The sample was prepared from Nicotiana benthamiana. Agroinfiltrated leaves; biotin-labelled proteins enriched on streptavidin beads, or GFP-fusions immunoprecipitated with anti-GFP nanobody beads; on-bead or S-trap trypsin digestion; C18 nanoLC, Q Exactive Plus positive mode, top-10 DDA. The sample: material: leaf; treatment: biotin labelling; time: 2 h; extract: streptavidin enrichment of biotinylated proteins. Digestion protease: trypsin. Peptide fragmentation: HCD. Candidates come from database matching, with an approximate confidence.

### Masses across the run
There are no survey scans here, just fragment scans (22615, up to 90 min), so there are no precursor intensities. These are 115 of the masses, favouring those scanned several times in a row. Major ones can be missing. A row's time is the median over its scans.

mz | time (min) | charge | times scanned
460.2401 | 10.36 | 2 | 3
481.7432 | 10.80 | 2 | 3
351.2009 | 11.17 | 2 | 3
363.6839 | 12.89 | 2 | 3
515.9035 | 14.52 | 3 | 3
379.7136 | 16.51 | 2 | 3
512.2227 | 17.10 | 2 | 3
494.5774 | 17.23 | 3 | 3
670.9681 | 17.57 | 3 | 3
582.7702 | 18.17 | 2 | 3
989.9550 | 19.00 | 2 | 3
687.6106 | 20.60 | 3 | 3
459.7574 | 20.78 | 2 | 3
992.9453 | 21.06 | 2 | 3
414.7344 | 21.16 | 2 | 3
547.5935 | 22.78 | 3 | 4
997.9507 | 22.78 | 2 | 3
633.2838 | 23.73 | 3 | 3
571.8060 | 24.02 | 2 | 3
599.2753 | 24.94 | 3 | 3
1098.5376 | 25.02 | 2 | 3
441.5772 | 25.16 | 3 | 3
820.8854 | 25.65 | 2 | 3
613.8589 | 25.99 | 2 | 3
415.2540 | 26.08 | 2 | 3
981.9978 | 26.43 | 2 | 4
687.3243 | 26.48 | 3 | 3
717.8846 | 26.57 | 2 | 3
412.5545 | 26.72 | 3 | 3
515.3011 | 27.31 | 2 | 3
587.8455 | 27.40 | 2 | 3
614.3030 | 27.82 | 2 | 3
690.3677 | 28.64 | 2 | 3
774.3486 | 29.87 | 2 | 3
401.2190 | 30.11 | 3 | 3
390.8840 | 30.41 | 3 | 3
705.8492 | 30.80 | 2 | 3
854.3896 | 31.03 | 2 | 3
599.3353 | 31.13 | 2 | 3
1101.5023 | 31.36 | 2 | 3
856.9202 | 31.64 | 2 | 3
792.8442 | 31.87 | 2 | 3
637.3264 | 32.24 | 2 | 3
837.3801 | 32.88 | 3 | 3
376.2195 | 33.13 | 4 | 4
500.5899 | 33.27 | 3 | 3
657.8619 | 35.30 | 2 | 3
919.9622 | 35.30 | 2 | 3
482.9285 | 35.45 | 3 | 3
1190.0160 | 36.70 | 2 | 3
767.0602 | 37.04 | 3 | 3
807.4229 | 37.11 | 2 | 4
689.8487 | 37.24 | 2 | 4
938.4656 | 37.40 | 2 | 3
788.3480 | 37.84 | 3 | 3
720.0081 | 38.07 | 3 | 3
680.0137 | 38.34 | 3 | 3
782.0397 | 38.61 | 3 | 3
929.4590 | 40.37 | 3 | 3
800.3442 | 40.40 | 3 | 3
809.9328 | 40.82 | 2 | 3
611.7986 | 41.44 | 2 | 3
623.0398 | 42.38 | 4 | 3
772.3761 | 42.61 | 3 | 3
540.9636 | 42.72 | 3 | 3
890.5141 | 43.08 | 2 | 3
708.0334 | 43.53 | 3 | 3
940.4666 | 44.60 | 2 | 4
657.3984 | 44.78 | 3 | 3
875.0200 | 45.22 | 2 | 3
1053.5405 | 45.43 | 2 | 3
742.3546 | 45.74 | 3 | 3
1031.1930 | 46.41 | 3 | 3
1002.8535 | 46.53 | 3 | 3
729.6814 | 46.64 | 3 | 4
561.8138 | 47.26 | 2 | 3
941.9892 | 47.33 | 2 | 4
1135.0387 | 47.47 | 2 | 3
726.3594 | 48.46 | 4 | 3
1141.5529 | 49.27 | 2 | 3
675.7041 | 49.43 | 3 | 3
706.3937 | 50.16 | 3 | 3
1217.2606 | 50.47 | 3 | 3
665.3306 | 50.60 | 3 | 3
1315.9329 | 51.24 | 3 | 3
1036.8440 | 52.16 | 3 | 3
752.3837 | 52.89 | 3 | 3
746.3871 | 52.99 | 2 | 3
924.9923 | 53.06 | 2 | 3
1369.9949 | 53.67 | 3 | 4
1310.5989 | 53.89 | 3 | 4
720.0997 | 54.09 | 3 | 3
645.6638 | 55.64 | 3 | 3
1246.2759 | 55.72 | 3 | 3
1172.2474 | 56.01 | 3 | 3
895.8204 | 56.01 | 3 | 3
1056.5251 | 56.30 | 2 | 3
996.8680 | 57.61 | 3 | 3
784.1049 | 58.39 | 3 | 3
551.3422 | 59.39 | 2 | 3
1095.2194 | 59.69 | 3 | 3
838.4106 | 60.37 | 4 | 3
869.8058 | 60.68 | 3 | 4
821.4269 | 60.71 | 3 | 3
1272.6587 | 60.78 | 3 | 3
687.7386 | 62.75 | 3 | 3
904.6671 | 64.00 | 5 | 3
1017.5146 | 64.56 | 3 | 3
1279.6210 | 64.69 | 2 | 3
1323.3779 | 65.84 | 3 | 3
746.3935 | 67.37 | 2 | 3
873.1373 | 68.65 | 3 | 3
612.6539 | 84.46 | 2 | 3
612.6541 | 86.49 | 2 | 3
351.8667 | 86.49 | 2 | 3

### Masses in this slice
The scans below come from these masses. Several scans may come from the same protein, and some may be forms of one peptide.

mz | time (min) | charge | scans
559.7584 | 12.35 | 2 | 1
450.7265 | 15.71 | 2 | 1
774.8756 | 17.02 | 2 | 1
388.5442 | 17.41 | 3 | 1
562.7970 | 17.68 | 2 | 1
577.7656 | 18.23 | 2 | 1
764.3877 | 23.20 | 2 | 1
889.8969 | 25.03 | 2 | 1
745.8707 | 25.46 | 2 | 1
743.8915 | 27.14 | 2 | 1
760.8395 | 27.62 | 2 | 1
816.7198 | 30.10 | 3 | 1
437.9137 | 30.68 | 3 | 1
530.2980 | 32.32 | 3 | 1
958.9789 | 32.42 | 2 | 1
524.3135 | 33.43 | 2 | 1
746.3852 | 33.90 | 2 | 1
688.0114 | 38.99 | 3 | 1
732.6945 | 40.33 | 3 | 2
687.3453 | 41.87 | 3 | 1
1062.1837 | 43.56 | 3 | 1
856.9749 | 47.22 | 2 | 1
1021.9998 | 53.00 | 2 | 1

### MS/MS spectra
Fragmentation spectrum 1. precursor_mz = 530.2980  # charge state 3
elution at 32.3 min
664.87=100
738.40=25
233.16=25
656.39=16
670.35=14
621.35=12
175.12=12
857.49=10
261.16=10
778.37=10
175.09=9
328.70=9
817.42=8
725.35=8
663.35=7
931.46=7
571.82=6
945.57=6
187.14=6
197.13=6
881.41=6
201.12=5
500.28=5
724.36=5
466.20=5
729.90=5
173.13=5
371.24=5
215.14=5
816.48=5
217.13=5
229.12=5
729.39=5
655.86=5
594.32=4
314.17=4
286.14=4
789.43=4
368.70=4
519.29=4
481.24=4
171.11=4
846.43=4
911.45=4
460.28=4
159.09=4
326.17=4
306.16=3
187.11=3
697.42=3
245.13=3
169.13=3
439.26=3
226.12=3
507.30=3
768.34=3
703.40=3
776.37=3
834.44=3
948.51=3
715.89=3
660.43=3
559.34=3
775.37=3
Top hit: LFSVERPAGLGSSLR, probability 99%
Protein: Translocase of chloroplast 159, chloroplastic-like (LOC142161645, A0AC58TTH2, Nicotiana tabacum)
Peak annotations: {"int. GL": 171.11, "int. SL-CO": 173.13, "y1": 175.12, "int. SV": 187.11, "int. SL": 201.12, "int. PAG": 226.12, "int. VE": 229.12, "a2": 233.16, "b2": 261.16, "y10++": 507.30, "y5": 519.29, "y11++": 571.82, "y12++": 621.35, "y13-H2O++": 655.86, "y13++": 664.87, "y14-H2O++": 729.39, "y14-H2O++ isotope": 729.90, "y14++": 738.40, "y9": 857.49}

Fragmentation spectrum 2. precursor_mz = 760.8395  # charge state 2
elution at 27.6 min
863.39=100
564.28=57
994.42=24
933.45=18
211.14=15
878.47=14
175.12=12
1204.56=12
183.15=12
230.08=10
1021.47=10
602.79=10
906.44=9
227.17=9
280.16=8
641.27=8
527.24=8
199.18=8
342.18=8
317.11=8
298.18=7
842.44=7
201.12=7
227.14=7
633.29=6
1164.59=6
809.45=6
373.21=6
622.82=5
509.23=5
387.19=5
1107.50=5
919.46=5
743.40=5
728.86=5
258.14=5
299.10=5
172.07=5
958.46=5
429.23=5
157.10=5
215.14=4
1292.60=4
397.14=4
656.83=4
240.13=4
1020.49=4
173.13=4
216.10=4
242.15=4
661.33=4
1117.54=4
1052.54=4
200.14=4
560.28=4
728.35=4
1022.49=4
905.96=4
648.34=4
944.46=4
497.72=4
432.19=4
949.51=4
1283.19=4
Top hit: DNSPLMPSDPYER, probability 99%
Protein: a variant or close relative of glutathione transferase (LOC104227477, A0A1U7WL63, Nicotiana sylvestris)
Peak annotations: {"y1": 175.12, "int. PL-CO": 183.15, "int. PL": 211.14, "b2": 230.08, "int. SPL-H2O": 280.16, "int. SPL": 298.18, "b3-H2O": 299.10, "b3": 317.11, "int. PLM": 342.18, "b4-NH3": 397.14, "y7++": 432.19, "y8++": 497.72, "b5-H2O": 509.23, "b5": 527.24, "y4": 564.28, "y10++": 602.79, "b6-NH3": 641.27, "y7": 863.39, "y8": 994.42, "y9": 1107.50, "y10": 1204.56}

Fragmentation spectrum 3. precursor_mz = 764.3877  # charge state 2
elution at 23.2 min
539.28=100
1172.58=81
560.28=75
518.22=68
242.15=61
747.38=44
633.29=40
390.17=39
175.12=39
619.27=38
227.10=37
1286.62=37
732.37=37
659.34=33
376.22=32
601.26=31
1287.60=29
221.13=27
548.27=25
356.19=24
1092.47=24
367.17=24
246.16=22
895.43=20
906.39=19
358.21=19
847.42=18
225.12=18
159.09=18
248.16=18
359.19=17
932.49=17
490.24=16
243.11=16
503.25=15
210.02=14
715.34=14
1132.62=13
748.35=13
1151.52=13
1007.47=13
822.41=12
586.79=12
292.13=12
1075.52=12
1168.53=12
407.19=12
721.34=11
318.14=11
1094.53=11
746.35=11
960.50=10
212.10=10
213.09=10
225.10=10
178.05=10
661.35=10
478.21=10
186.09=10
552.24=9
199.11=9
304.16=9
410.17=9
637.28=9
Top hit: LQNPDLDAINGTEK, probability 98%
Protein: Carotenoid 9,10(9',10')-cleavage dioxygenase 1-like (CCD1, A0A0A7AEQ3, Nicotiana sylvestris)
Peak annotations: {"b2-NH3": 225.12, "b2": 242.15, "b3": 356.19, "y3-H2O": 359.19, "y5": 548.27, "y11++": 586.79, "y6": 661.35, "y8": 847.42, "y9": 960.50, "y10": 1075.52, "b10": 1094.53, "y11": 1172.58, "y12": 1286.62}

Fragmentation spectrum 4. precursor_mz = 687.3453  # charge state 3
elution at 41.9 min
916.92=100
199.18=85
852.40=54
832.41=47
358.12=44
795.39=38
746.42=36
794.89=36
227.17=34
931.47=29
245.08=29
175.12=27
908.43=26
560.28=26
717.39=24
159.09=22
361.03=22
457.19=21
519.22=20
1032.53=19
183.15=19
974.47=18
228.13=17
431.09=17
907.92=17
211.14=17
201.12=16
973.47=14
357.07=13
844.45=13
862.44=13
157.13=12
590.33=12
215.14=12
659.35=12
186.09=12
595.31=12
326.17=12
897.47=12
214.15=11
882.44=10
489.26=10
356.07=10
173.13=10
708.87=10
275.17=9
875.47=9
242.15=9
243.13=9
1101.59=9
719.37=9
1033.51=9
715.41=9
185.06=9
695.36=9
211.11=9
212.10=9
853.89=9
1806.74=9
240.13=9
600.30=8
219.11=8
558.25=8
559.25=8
Top hit: QLIEEVANMTVDEVDVQK, probability 90%
Protein: Translocase of chloroplast 159, chloroplastic-like (LOC142161645, A0AC58TTH2, Nicotiana tabacum)
Peak annotations: {"a2": 214.15, "b2": 242.15, "y2": 275.17, "y4": 489.26, "b5-H2O": 595.31, "b6-NH3": 695.36, "y6": 717.39, "y7": 832.41, "b8": 897.47, "y8": 931.47, "y9": 1032.53}

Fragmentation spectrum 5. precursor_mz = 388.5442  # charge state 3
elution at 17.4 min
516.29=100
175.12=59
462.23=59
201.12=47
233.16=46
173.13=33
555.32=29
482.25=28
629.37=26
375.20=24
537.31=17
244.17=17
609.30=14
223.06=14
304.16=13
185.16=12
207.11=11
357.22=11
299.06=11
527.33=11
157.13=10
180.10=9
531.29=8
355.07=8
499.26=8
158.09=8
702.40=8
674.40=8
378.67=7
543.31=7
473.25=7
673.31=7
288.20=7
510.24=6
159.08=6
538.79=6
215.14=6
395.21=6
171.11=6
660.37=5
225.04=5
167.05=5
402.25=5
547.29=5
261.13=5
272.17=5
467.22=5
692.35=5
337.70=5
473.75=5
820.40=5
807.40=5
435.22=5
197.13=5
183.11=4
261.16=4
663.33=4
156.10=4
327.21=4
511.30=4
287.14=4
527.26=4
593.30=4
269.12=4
Top hit: SIRPTFSAER, probability 99%
Protein: Coatomer subunit beta' (LOC104234605, A0A1U7XHT8, Nicotiana sylvestris)
Peak annotations: {"y1-NH3": 158.09, "int. SA": 159.08, "a2": 173.13, "y1": 175.12, "b2-H2O": 183.11, "b2": 201.12, "y2-NH3": 287.14, "y2": 304.16, "b3": 357.22, "y3": 375.20, "b7++": 395.21, "y4": 462.23, "y8-H2O++": 473.25, "y8++": 482.25, "a5": 527.33, "b5-H2O": 537.31, "y9++": 538.79, "b5": 555.32, "y5": 609.30, "b6": 702.40, "y7": 807.40}

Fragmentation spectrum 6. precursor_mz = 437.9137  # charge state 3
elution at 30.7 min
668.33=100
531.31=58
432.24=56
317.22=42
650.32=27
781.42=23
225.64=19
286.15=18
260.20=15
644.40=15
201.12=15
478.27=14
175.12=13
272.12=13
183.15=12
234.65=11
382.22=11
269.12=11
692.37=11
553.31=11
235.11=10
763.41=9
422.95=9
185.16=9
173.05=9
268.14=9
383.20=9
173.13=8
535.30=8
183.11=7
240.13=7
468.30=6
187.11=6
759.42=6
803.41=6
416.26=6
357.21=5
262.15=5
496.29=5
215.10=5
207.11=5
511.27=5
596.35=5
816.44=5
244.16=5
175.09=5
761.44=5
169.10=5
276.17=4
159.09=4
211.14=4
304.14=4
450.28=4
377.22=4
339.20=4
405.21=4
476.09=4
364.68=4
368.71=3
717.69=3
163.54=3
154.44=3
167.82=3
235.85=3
Top hit: ERPIGDLVDGLK, probability 99%
Protein: 3-phosphoshikimate 1-carboxyvinyltransferase 1, chloroplastic (EPSPS-1, P23981, Nicotiana tabacum) (or a close relative)
Peak annotations: {"int. GD": 173.05, "int. PI-CO": 183.15, "int. VD-CO": 187.11, "int. PI": 211.14, "int. VD": 215.10, "b4-NH3++": 240.13, "y2": 260.20, "b2-H2O": 268.14, "b2-NH3": 269.12, "int. VDG": 272.12, "b2": 286.15, "y3": 317.22, "y4": 432.24, "b4-H2O": 478.27, "b4": 496.29, "y5": 531.31, "b5-H2O": 535.30, "b5": 553.31, "y6": 644.40, "b6-H2O": 650.32, "b6": 668.33, "y7": 759.42, "b7-H2O": 763.41, "b7": 781.42, "y8": 816.44}

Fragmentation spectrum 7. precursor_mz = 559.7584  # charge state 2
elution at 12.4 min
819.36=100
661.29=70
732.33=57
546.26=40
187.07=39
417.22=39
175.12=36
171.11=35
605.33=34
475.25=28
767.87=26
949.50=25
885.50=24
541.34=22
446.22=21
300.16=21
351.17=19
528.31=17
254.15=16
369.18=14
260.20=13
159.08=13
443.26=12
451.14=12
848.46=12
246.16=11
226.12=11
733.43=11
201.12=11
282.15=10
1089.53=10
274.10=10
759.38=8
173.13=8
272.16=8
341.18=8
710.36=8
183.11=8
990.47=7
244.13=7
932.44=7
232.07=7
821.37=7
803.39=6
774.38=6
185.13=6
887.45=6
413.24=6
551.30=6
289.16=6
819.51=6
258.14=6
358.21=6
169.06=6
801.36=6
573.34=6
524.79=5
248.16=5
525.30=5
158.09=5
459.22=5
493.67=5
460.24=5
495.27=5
Top hit: EGLSADEGANR, probability 99%
Protein: Plasma membrane ATPase (LOC104244523, A0A1U7YHG3, Nicotiana sylvestris)
Peak annotations: {"y1-NH3": 158.09, "a2": 159.08, "b2-H2O": 169.06, "int. GL": 171.11, "int. LS-CO": 173.13, "y1": 175.12, "int. LS-H2O": 183.11, "b2": 187.07, "int. LS": 201.12, "int. GLS": 258.14, "a3": 272.16, "int. SAD": 274.10, "b3-H2O": 282.15, "y2": 289.16, "b3": 300.16, "b4-H2O": 369.18, "y4": 417.22, "y5": 546.26, "y6": 661.29, "y7": 732.33, "y8-H2O": 801.36, "y8": 819.36, "y9": 932.44}

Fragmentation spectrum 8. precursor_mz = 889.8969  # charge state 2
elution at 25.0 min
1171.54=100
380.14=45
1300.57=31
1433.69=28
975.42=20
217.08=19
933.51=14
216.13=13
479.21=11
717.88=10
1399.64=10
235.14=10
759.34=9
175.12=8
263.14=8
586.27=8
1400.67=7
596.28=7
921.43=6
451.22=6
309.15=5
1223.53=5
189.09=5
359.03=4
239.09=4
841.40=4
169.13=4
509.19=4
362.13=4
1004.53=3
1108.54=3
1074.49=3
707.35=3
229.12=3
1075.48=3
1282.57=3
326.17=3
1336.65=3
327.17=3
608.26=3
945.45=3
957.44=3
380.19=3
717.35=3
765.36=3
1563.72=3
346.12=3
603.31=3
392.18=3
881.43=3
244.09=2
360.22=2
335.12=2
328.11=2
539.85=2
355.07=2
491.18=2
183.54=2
Top hit: SEYVEPVSEYGSGYGR, probability 99%
Protein: Uncharacterized protein At5g39570 (LOC107774073, A0A1S3Y9T1, Nicotiana tabacum)
Peak annotations: {"y1": 175.12, "a2": 189.09, "b2": 217.08, "int. VE": 229.12, "int. YV-CO": 235.14, "int. YV": 263.14, "int. VEP": 326.17, "b3-H2O": 362.13, "b3": 380.14, "int. EYV": 392.18, "a4": 451.22, "b4": 479.21, "y11++": 586.27, "y6": 596.28, "b5": 608.26, "y7": 759.34, "y9": 975.42, "y10": 1074.49, "y11": 1171.54, "y12-H2O": 1282.57, "y12": 1300.57, "y13": 1399.64}

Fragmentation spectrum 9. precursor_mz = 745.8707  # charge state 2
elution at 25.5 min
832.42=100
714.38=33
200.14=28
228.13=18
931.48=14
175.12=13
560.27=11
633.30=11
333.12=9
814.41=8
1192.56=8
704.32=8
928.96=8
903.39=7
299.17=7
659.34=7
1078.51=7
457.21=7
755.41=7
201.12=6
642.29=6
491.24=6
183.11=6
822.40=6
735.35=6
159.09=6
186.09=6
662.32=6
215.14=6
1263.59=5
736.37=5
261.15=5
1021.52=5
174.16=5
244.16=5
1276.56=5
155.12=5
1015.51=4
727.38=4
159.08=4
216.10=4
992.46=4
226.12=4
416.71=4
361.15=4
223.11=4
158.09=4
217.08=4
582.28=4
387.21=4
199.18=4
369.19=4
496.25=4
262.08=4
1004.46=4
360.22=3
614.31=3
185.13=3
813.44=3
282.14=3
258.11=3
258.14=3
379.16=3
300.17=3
Top hit: NIANM(+15.99)VPPFDQTK, probability 99%
Protein: Carbonic anhydrase (LOC104249330, A0A1U7YZ98, Nicotiana sylvestris)
Peak annotations: {"int. AN-CO": 158.09, "int. IA": 185.13, "int. AN": 186.09, "a2": 200.14, "b2": 228.13, "int. NM(+15.99)": 262.08, "b3-NH3": 282.14, "b3": 299.17, "int. ANM(+15.99)": 333.12, "int. NM(+15.99)V": 361.15, "y7++": 416.71, "int. PPFD": 457.21, "y4": 491.24, "b5-CH4SO": 496.25, "b6-NH3": 642.29, "y6": 735.35, "y7-H2O": 814.41, "y7": 832.42, "y8": 931.48, "y9": 1078.51, "y10": 1192.56, "y11": 1263.59}

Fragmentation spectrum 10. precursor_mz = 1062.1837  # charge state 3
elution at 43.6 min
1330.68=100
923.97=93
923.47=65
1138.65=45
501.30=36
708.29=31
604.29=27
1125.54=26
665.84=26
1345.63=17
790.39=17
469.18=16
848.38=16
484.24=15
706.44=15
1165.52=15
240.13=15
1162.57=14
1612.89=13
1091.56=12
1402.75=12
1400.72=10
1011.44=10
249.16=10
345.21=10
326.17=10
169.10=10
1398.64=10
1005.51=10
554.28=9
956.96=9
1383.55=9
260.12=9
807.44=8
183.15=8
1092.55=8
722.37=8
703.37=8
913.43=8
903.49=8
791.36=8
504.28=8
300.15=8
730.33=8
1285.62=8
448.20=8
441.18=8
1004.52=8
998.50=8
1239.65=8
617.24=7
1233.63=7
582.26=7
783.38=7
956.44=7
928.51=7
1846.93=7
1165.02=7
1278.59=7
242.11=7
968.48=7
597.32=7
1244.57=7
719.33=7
Top hit: ASPEVLDAENVSADVEDIPAASTLSVGVDADK, probability 90%
Protein: Small ribosomal subunit protein uS10c (LOC104217337, A0A1U7VCQ9, Nicotiana sylvestris)
Peak annotations: {"int. PAA": 240.13, "int. AST-H2O": 242.11, "int. AST": 260.12, "int. LDA": 300.15, "int. PEV": 326.17, "y4": 448.20, "b5": 484.24, "int. PEVLD": 554.28, "b6": 597.32, "y6": 604.29, "y14++": 665.84, "y7": 703.37, "b8": 783.38, "y8": 790.39, "y9": 903.49, "y10": 1004.52, "y11": 1091.56, "b11": 1125.54, "y12": 1162.57, "y13": 1233.63, "y26-H2O++": 1285.62, "y14": 1330.68, "b14": 1398.64}

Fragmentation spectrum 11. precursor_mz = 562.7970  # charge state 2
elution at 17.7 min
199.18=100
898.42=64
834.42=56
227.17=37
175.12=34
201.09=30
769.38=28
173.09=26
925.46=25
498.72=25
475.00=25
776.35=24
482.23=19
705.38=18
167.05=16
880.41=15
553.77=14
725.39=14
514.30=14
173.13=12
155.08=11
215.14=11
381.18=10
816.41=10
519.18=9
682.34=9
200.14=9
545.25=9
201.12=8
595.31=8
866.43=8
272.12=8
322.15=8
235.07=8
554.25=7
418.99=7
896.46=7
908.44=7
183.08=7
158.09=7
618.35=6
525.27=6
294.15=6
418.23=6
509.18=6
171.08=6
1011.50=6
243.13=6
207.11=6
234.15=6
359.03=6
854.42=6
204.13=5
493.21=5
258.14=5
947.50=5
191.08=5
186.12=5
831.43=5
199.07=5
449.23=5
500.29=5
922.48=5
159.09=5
Top hit: LIESSLTSM(+15.99)K, probability 99%
Protein: Dynamin-related protein 5A (LOC104214162, A0A1U7V1G4, Nicotiana sylvestris)
Peak annotations: {"a2": 199.18, "b2": 227.17, "y2": 294.15, "y3": 381.18, "y4-CH4SO": 418.23, "y4": 482.23, "y5": 595.31, "y6": 682.34, "y7-CH4SO": 705.38, "y7": 769.38, "b8": 831.43, "y8-CH4SO": 834.42, "y8-H2O": 880.41, "y8": 898.42, "y9-CH4SO": 947.50, "y9": 1011.50}

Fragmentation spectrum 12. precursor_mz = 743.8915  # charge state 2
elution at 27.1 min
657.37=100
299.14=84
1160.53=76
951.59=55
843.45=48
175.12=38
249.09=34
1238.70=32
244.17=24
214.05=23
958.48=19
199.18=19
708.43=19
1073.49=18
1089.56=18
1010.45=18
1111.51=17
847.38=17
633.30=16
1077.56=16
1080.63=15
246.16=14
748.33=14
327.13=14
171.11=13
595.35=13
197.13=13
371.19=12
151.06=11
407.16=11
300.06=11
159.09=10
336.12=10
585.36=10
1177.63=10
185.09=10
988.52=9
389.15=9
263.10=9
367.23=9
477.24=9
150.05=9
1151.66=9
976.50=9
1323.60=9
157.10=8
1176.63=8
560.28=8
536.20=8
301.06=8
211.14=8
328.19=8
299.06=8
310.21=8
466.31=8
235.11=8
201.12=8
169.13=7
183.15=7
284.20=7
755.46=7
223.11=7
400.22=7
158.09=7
Top hit: TM(+15.99)SAEPVAVVELPK, probability 99%
Protein: Carotenoid 9,10(9',10')-cleavage dioxygenase 1-like (CCD1, A0A0A7AEQ3, Nicotiana sylvestris)
Peak annotations: {"b2-CH4SO": 185.09, "y2": 244.17, "b2": 249.09, "int. VVE": 328.19, "b3": 336.12, "int. PVAV": 367.23, "b4-H2O": 389.15, "b4": 407.16, "b5": 536.20, "y5": 585.36, "int. PVAVVE": 595.35, "y7": 755.46, "y9": 951.59, "y10": 1080.63, "y11": 1151.66, "y12": 1238.70}

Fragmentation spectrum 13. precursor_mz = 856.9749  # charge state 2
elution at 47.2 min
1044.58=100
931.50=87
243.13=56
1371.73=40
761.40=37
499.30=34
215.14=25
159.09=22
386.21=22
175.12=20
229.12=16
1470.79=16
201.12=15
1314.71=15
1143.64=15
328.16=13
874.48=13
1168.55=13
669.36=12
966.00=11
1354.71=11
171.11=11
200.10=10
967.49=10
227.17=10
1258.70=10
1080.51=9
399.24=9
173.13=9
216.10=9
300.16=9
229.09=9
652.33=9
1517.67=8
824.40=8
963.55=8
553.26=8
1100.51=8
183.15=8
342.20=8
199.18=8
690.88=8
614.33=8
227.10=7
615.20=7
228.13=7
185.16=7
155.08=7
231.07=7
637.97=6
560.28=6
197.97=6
Top hit: LEVGGNVLGIFDLGPGR, probability 90%
Protein: Carotenoid 9,10(9',10')-cleavage dioxygenase 1-like (CCD1, A0A0A7AEQ3, Nicotiana sylvestris)
Peak annotations: {"int. GP": 155.08, "int. LG": 171.11, "y1": 175.12, "int. EV-CO": 201.12, "a2": 215.14, "int. GGN": 229.09, "int. EV": 229.12, "b2": 243.13, "int. VGGN": 328.16, "b3": 342.20, "y4": 386.21, "y5": 499.30, "b6-NH3": 553.26, "y6": 614.33, "b7-NH3": 652.33, "b7": 669.36, "y7": 761.40, "y8": 874.48, "y9": 931.50, "y10": 1044.58, "y11": 1143.64, "y13": 1314.71, "y14-NH3": 1354.71, "y14": 1371.73, "y15": 1470.79}

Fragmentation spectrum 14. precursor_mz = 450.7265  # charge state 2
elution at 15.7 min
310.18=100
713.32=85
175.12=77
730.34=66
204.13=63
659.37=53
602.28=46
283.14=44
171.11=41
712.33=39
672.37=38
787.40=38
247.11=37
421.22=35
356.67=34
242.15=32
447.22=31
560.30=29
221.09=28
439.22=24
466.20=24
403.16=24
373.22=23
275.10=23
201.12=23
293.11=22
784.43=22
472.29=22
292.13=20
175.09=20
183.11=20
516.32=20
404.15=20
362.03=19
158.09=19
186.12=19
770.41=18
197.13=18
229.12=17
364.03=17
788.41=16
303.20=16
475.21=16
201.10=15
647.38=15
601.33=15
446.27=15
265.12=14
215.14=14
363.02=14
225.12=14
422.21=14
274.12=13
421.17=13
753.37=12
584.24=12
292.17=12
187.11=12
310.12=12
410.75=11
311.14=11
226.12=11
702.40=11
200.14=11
Top hit: GIQYEYK, probability 98%
Protein: glutathione transferase (LOC104227477, A0A1U7WL63, Nicotiana sylvestris)
Peak annotations: {"b2": 171.11, "y2-H2O": 292.17, "y2": 310.18, "y5-H2O++": 356.67, "y6++": 422.21, "y3": 439.22, "y4": 602.28, "y5-H2O": 712.33, "y5-NH3": 713.32, "y5": 730.34}

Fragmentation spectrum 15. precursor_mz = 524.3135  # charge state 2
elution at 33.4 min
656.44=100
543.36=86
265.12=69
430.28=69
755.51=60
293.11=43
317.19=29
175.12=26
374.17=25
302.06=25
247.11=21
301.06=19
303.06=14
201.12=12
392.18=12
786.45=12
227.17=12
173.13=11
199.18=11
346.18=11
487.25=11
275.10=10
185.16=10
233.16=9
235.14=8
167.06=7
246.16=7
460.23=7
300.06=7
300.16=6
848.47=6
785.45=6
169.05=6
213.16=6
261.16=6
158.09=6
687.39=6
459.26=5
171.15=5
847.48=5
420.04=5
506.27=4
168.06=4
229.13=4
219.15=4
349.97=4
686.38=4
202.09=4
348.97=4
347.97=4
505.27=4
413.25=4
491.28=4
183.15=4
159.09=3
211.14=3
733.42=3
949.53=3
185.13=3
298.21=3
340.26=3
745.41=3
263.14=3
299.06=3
Top hit: EYVLLLAAR, probability 99%
Protein: Plasma membrane ATPase (LOC104244523, A0A1U7YHG3, Nicotiana sylvestris)
Peak annotations: {"y1-NH3": 158.09, "y1": 175.12, "int. LA": 185.13, "int. VL-CO": 185.16, "int. LL-CO": 199.18, "int. VL": 213.16, "int. LL": 227.17, "y2-NH3": 229.13, "int. YV-CO": 235.14, "y2": 246.16, "int. YV": 263.14, "a2": 265.12, "b2-H2O": 275.10, "b2": 293.11, "int. LLA": 298.21, "y3-NH3": 300.16, "y3": 317.19, "int. LLL": 340.26, "b3-H2O": 374.17, "b3": 392.18, "y4-NH3": 413.25, "y4": 430.28, "b4-H2O": 487.25, "b4": 505.27, "y5": 543.36, "y6": 656.44, "y7": 755.51}

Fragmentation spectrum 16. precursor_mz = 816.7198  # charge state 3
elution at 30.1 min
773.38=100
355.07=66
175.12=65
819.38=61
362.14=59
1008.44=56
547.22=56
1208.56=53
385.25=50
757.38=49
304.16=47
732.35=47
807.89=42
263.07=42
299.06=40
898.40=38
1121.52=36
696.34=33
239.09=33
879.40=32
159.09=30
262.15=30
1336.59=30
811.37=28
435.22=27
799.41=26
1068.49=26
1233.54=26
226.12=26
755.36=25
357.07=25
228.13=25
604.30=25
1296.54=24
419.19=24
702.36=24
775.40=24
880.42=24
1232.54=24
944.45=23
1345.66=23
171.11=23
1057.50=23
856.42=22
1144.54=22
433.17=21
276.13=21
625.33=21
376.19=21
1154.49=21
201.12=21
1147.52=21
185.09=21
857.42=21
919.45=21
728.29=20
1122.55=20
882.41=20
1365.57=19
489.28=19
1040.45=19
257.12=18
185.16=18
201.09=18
Top hit: M(+15.99)DVANPLVQQQSLEM(+15.99)QDLNSR, probability 99%
Protein: Uncharacterized protein LOC104239698 isoform X1 (LOC104239698, A0A1U7Y0E6, Nicotiana sylvestris)
Peak annotations: {"y1": 175.12, "y2": 262.15, "b2": 263.07, "b3": 362.14, "y3": 376.19, "b4": 433.17, "y4": 489.28, "b5": 547.22, "y5": 604.30, "y6": 732.35, "b8": 856.42, "y7": 879.40, "y8": 1008.44, "y9": 1121.52, "y10": 1208.56}

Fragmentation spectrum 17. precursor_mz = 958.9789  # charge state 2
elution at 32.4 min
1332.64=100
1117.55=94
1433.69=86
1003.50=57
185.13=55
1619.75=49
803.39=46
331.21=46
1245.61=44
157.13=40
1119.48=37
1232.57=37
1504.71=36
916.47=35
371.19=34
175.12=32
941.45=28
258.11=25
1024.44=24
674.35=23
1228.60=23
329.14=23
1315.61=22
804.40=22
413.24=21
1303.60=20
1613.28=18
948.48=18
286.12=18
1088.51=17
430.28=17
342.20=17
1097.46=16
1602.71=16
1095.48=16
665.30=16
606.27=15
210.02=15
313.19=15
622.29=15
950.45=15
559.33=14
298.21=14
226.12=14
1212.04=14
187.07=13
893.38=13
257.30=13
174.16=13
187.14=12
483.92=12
Top hit: ALIDATSQNSLEDEVGVR, probability 99%
Protein: Probable aspartyl aminopeptidase (LOC104237911, A0A1U7XEF9, Nicotiana sylvestris)
Peak annotations: {"a2": 157.13, "y1": 175.12, "b2": 185.13, "int. DA": 187.07, "b3": 298.21, "y3": 331.21, "int. LID": 342.20, "b4": 413.24, "y4": 430.28, "y5": 559.33, "y6": 674.35, "y7": 803.39, "y8": 916.47, "y9": 1003.50, "y10": 1117.55, "y11-NH3": 1228.60, "y11": 1245.61, "y12-NH3": 1315.61, "y12": 1332.64, "y13": 1433.69, "y14": 1504.71, "y15-NH3": 1602.71, "y15": 1619.75}

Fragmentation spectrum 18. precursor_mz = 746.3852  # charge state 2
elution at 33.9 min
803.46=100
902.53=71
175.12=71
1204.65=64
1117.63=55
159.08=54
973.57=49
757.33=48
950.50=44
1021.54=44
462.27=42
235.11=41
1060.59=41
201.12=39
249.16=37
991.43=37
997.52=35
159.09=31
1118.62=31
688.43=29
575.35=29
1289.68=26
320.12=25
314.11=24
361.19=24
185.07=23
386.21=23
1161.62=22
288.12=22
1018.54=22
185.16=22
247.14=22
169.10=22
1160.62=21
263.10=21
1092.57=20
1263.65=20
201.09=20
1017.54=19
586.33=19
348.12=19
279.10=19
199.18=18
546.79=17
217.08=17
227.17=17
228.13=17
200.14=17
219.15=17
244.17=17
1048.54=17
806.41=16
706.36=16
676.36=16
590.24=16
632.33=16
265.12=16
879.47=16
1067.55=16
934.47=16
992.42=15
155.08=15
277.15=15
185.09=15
Top hit: SAESGSAVDIISSLR, probability 99%
Protein: Zeaxanthin epoxidase, chloroplastic (LOC107763949, A0A1S3XDC8, Nicotiana tabacum)
Peak annotations: {"b2": 159.08, "y1": 175.12, "b3": 288.12, "y4": 462.27, "y5": 575.35, "b7": 590.24, "y6": 688.43, "y7": 803.46, "y8": 902.53, "y9": 973.57, "y10": 1060.59, "y11": 1117.63, "y12": 1204.65}

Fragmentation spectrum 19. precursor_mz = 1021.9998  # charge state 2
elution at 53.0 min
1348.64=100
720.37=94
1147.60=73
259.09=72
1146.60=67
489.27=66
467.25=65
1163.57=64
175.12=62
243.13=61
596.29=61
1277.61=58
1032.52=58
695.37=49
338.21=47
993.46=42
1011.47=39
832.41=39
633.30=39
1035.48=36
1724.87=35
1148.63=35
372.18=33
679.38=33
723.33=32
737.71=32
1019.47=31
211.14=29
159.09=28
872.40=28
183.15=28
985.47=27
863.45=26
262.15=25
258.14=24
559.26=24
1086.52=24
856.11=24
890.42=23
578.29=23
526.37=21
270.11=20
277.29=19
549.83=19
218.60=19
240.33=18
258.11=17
Compared with scan 4, the neutral mass is about 17.03 Da lighter. Shared peaks include scan 4's y4, y7 and y9.
Top hit: (-17.03)-QLIEEVANMTVDEVDVQK, probability 99%
Protein: Translocase of chloroplast 159, chloroplastic-like (LOC142161645, A0AC58TTH2, Nicotiana tabacum)
Peak annotations: {"y2-NH3": 258.14, "b3": 338.21, "int. IEE": 372.18, "b4": 467.25, "y4": 489.27, "b5-H2O": 578.29, "b5": 596.29, "b6": 695.37, "y7": 832.41, "b9-H2O": 993.46, "b9": 1011.47, "y9": 1032.52, "y10": 1163.57, "y11": 1277.61, "y12": 1348.64}

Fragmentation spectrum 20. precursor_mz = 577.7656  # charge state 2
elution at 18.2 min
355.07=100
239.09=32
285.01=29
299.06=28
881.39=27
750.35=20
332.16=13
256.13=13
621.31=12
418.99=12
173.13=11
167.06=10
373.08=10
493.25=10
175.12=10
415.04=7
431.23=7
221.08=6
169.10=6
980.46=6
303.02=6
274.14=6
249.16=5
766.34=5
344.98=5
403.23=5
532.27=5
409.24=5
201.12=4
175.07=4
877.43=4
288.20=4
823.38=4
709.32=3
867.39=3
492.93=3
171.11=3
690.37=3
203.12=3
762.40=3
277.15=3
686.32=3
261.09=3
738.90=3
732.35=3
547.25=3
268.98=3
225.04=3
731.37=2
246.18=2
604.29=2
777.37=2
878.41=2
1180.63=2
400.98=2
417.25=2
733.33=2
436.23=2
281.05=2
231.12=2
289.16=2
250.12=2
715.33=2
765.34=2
Top hit: SSVMEQGFNR, probability 99%
Protein: Translocase of chloroplast 159, chloroplastic-like (LOC142161645, A0AC58TTH2, Nicotiana tabacum)
Peak annotations: {"b2": 175.07, "y1": 175.12, "b3-H2O": 256.13, "b3": 274.14, "y2": 289.16, "y3": 436.23, "y4": 493.25, "y5-NH3": 604.29, "y5": 621.31, "y6-H2O": 732.35, "y6-NH3": 733.33, "y6": 750.35, "y7": 881.39, "y8": 980.46}

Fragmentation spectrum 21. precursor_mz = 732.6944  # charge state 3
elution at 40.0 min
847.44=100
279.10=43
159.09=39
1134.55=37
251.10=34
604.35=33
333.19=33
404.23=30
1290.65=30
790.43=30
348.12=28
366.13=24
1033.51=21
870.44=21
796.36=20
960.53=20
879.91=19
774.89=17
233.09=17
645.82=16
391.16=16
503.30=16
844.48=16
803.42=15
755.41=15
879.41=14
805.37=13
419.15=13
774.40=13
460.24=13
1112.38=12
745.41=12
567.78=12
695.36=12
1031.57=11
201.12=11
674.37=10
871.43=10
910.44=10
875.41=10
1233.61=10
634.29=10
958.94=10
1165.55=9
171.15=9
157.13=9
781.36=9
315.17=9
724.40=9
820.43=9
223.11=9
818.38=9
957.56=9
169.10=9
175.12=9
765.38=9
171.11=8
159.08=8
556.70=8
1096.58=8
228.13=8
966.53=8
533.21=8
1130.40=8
Top hit: unknown

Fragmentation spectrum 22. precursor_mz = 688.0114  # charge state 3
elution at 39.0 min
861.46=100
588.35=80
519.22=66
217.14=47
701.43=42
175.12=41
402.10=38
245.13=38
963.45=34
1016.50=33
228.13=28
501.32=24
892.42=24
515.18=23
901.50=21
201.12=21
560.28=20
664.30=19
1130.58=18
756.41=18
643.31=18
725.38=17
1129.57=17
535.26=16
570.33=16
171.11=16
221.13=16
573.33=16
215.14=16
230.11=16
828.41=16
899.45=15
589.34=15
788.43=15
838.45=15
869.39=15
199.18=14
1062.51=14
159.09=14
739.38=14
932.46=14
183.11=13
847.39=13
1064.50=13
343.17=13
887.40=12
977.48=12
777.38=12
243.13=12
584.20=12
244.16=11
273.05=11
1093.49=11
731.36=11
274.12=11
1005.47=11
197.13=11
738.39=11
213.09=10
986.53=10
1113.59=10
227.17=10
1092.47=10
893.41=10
Top hit: VAVEGQSESIVADIENM(+15.99)VR, probability 99%
Protein: Dynamin-related protein 5A (LOC104214162, A0A1U7V1G4, Nicotiana sylvestris)
Peak annotations: {"b2": 171.11, "y1": 175.12, "y4": 535.26, "y5": 664.30, "y6": 777.38, "y7-CH4SO": 828.41, "b9-H2O": 869.39, "b9": 887.40, "y7": 892.42, "y8-CH4SO": 899.45, "y8": 963.45, "y9": 1062.51}

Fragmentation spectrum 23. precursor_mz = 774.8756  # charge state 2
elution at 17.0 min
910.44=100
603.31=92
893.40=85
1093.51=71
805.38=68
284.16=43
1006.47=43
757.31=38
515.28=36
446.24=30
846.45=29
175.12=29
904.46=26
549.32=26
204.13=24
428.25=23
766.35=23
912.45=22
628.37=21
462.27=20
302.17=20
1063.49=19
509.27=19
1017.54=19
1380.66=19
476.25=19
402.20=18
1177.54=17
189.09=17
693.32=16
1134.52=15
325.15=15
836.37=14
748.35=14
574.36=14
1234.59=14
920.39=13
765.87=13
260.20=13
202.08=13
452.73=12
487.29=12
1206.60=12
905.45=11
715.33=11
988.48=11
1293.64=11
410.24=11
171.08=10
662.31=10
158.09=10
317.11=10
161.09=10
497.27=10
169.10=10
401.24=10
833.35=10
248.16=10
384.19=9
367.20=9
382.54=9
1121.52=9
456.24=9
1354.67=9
Top hit: APSSLSLGSSADSNQK, probability 99%
Protein: Uncharacterized protein LOC104239698 isoform X1 (LOC104239698, A0A1U7Y0E6, Nicotiana sylvestris)
Peak annotations: {"b2": 169.10, "int. DSN": 317.11, "b4-H2O": 325.15, "a5": 428.25, "b5": 456.24, "y4": 476.25, "y6": 662.31, "precursor-H2O++": 765.87, "precursor-NH3++": 766.35, "y8": 836.37, "y9": 893.40, "y10-H2O": 988.48, "y10": 1006.47, "y11": 1093.51, "y12": 1206.60, "y13": 1293.64, "y14": 1380.66}

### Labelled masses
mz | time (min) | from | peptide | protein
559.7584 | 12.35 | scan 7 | EGLSADEGANR | Plasma membrane ATPase (A0A1U7YHG3)
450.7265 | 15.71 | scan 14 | GIQYEYK | glutathione transferase (A0A1U7WL63)
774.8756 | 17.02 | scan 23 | APSSLSLGSSADSNQK | Uncharacterized protein LOC104239698 isoform X1 (A0A1U7Y0E6)
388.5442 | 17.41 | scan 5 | SIRPTFSAER | Coatomer subunit beta' (A0A1U7XHT8)
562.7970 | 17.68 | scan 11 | LIESSLTSM(+15.99)K | Dynamin-related protein 5A (A0A1U7V1G4)
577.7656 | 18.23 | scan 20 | SSVMEQGFNR | Translocase of chloroplast 159, chloroplastic-like (A0AC58TTH2)
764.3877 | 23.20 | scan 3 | LQNPDLDAINGTEK | CCD1
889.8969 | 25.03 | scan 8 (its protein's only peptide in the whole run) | SEYVEPVSEYGSGYGR | Uncharacterized protein At5g39570 (A0A1S3Y9T1) (rests on one peptide)
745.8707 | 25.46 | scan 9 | NIANM(+15.99)VPPFDQTK | Carbonic anhydrase (A0A1U7YZ98)
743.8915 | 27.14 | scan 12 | TM(+15.99)SAEPVAVVELPK | CCD1
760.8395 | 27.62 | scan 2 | DNSPLMPSDPYER | a variant or close relative of glutathione transferase (A0A1U7WL63)
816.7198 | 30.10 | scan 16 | M(+15.99)DVANPLVQQQSLEM(+15.99)QDLNSR | Uncharacterized protein LOC104239698 isoform X1 (A0A1U7Y0E6)
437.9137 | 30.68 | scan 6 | ERPIGDLVDGLK | EPSPS-1 (or a close relative)
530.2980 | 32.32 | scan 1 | LFSVERPAGLGSSLR | Translocase of chloroplast 159, chloroplastic-like (A0AC58TTH2)
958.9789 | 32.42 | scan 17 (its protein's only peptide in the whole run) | ALIDATSQNSLEDEVGVR | Probable aspartyl aminopeptidase (A0A1U7XEF9) (rests on one peptide)
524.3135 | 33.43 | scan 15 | EYVLLLAAR | Plasma membrane ATPase (A0A1U7YHG3)
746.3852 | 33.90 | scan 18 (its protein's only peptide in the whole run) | SAESGSAVDIISSLR | Zeaxanthin epoxidase, chloroplastic (A0A1S3XDC8) (rests on one peptide)
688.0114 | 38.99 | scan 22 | VAVEGQSESIVADIENM(+15.99)VR | Dynamin-related protein 5A (A0A1U7V1G4)
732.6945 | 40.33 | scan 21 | unknown | -
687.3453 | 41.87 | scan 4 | QLIEEVANMTVDEVDVQK | Translocase of chloroplast 159, chloroplastic-like (A0AC58TTH2)
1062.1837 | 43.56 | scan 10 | ASPEVLDAENVSADVEDIPAASTLSVGVDADK | Small ribosomal subunit protein uS10c (A0A1U7VCQ9)
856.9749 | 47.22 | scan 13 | LEVGGNVLGIFDLGPGR | CCD1
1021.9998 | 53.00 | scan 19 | (-17.03)-QLIEEVANMTVDEVDVQK | Translocase of chloroplast 159, chloroplastic-like (A0AC58TTH2)

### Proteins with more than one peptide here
- Scans 1, 4, 19 and 20: 3 peptides of Translocase of chloroplast 159, chloroplastic-like (LOC142161645, A0AC58TTH2, Nicotiana tabacum). These scans cover residues 467-484, 718-732 and 897-906 of its 1481 residues.
- Scans 2 and 14: 2 peptides of glutathione transferase (LOC104227477, A0A1U7WL63, Nicotiana sylvestris) or of its close relatives.
- Scans 3, 12 and 13: 3 peptides of Carotenoid 9,10(9',10')-cleavage dioxygenase 1-like (CCD1, A0A0A7AEQ3, Nicotiana sylvestris). These scans cover residues 356-369, 449-465 and 509-522 of its 544 residues.
- Scans 7 and 15: 2 peptides of Plasma membrane ATPase (LOC104244523, A0A1U7YHG3, Nicotiana sylvestris). These scans cover residues 34-44 and 359-367 of its 952 residues.
- Scans 11 and 22: 2 peptides of Dynamin-related protein 5A (LOC104214162, A0A1U7V1G4, Nicotiana sylvestris). These scans cover residues 148-166 and 409-418 of its 609 residues.
- Scans 16 and 23: 2 peptides of Uncharacterized protein LOC104239698 isoform X1 (LOC104239698, A0A1U7Y0E6, Nicotiana sylvestris). These scans cover residues 65-80 and 1120-1140 of its 1566 residues.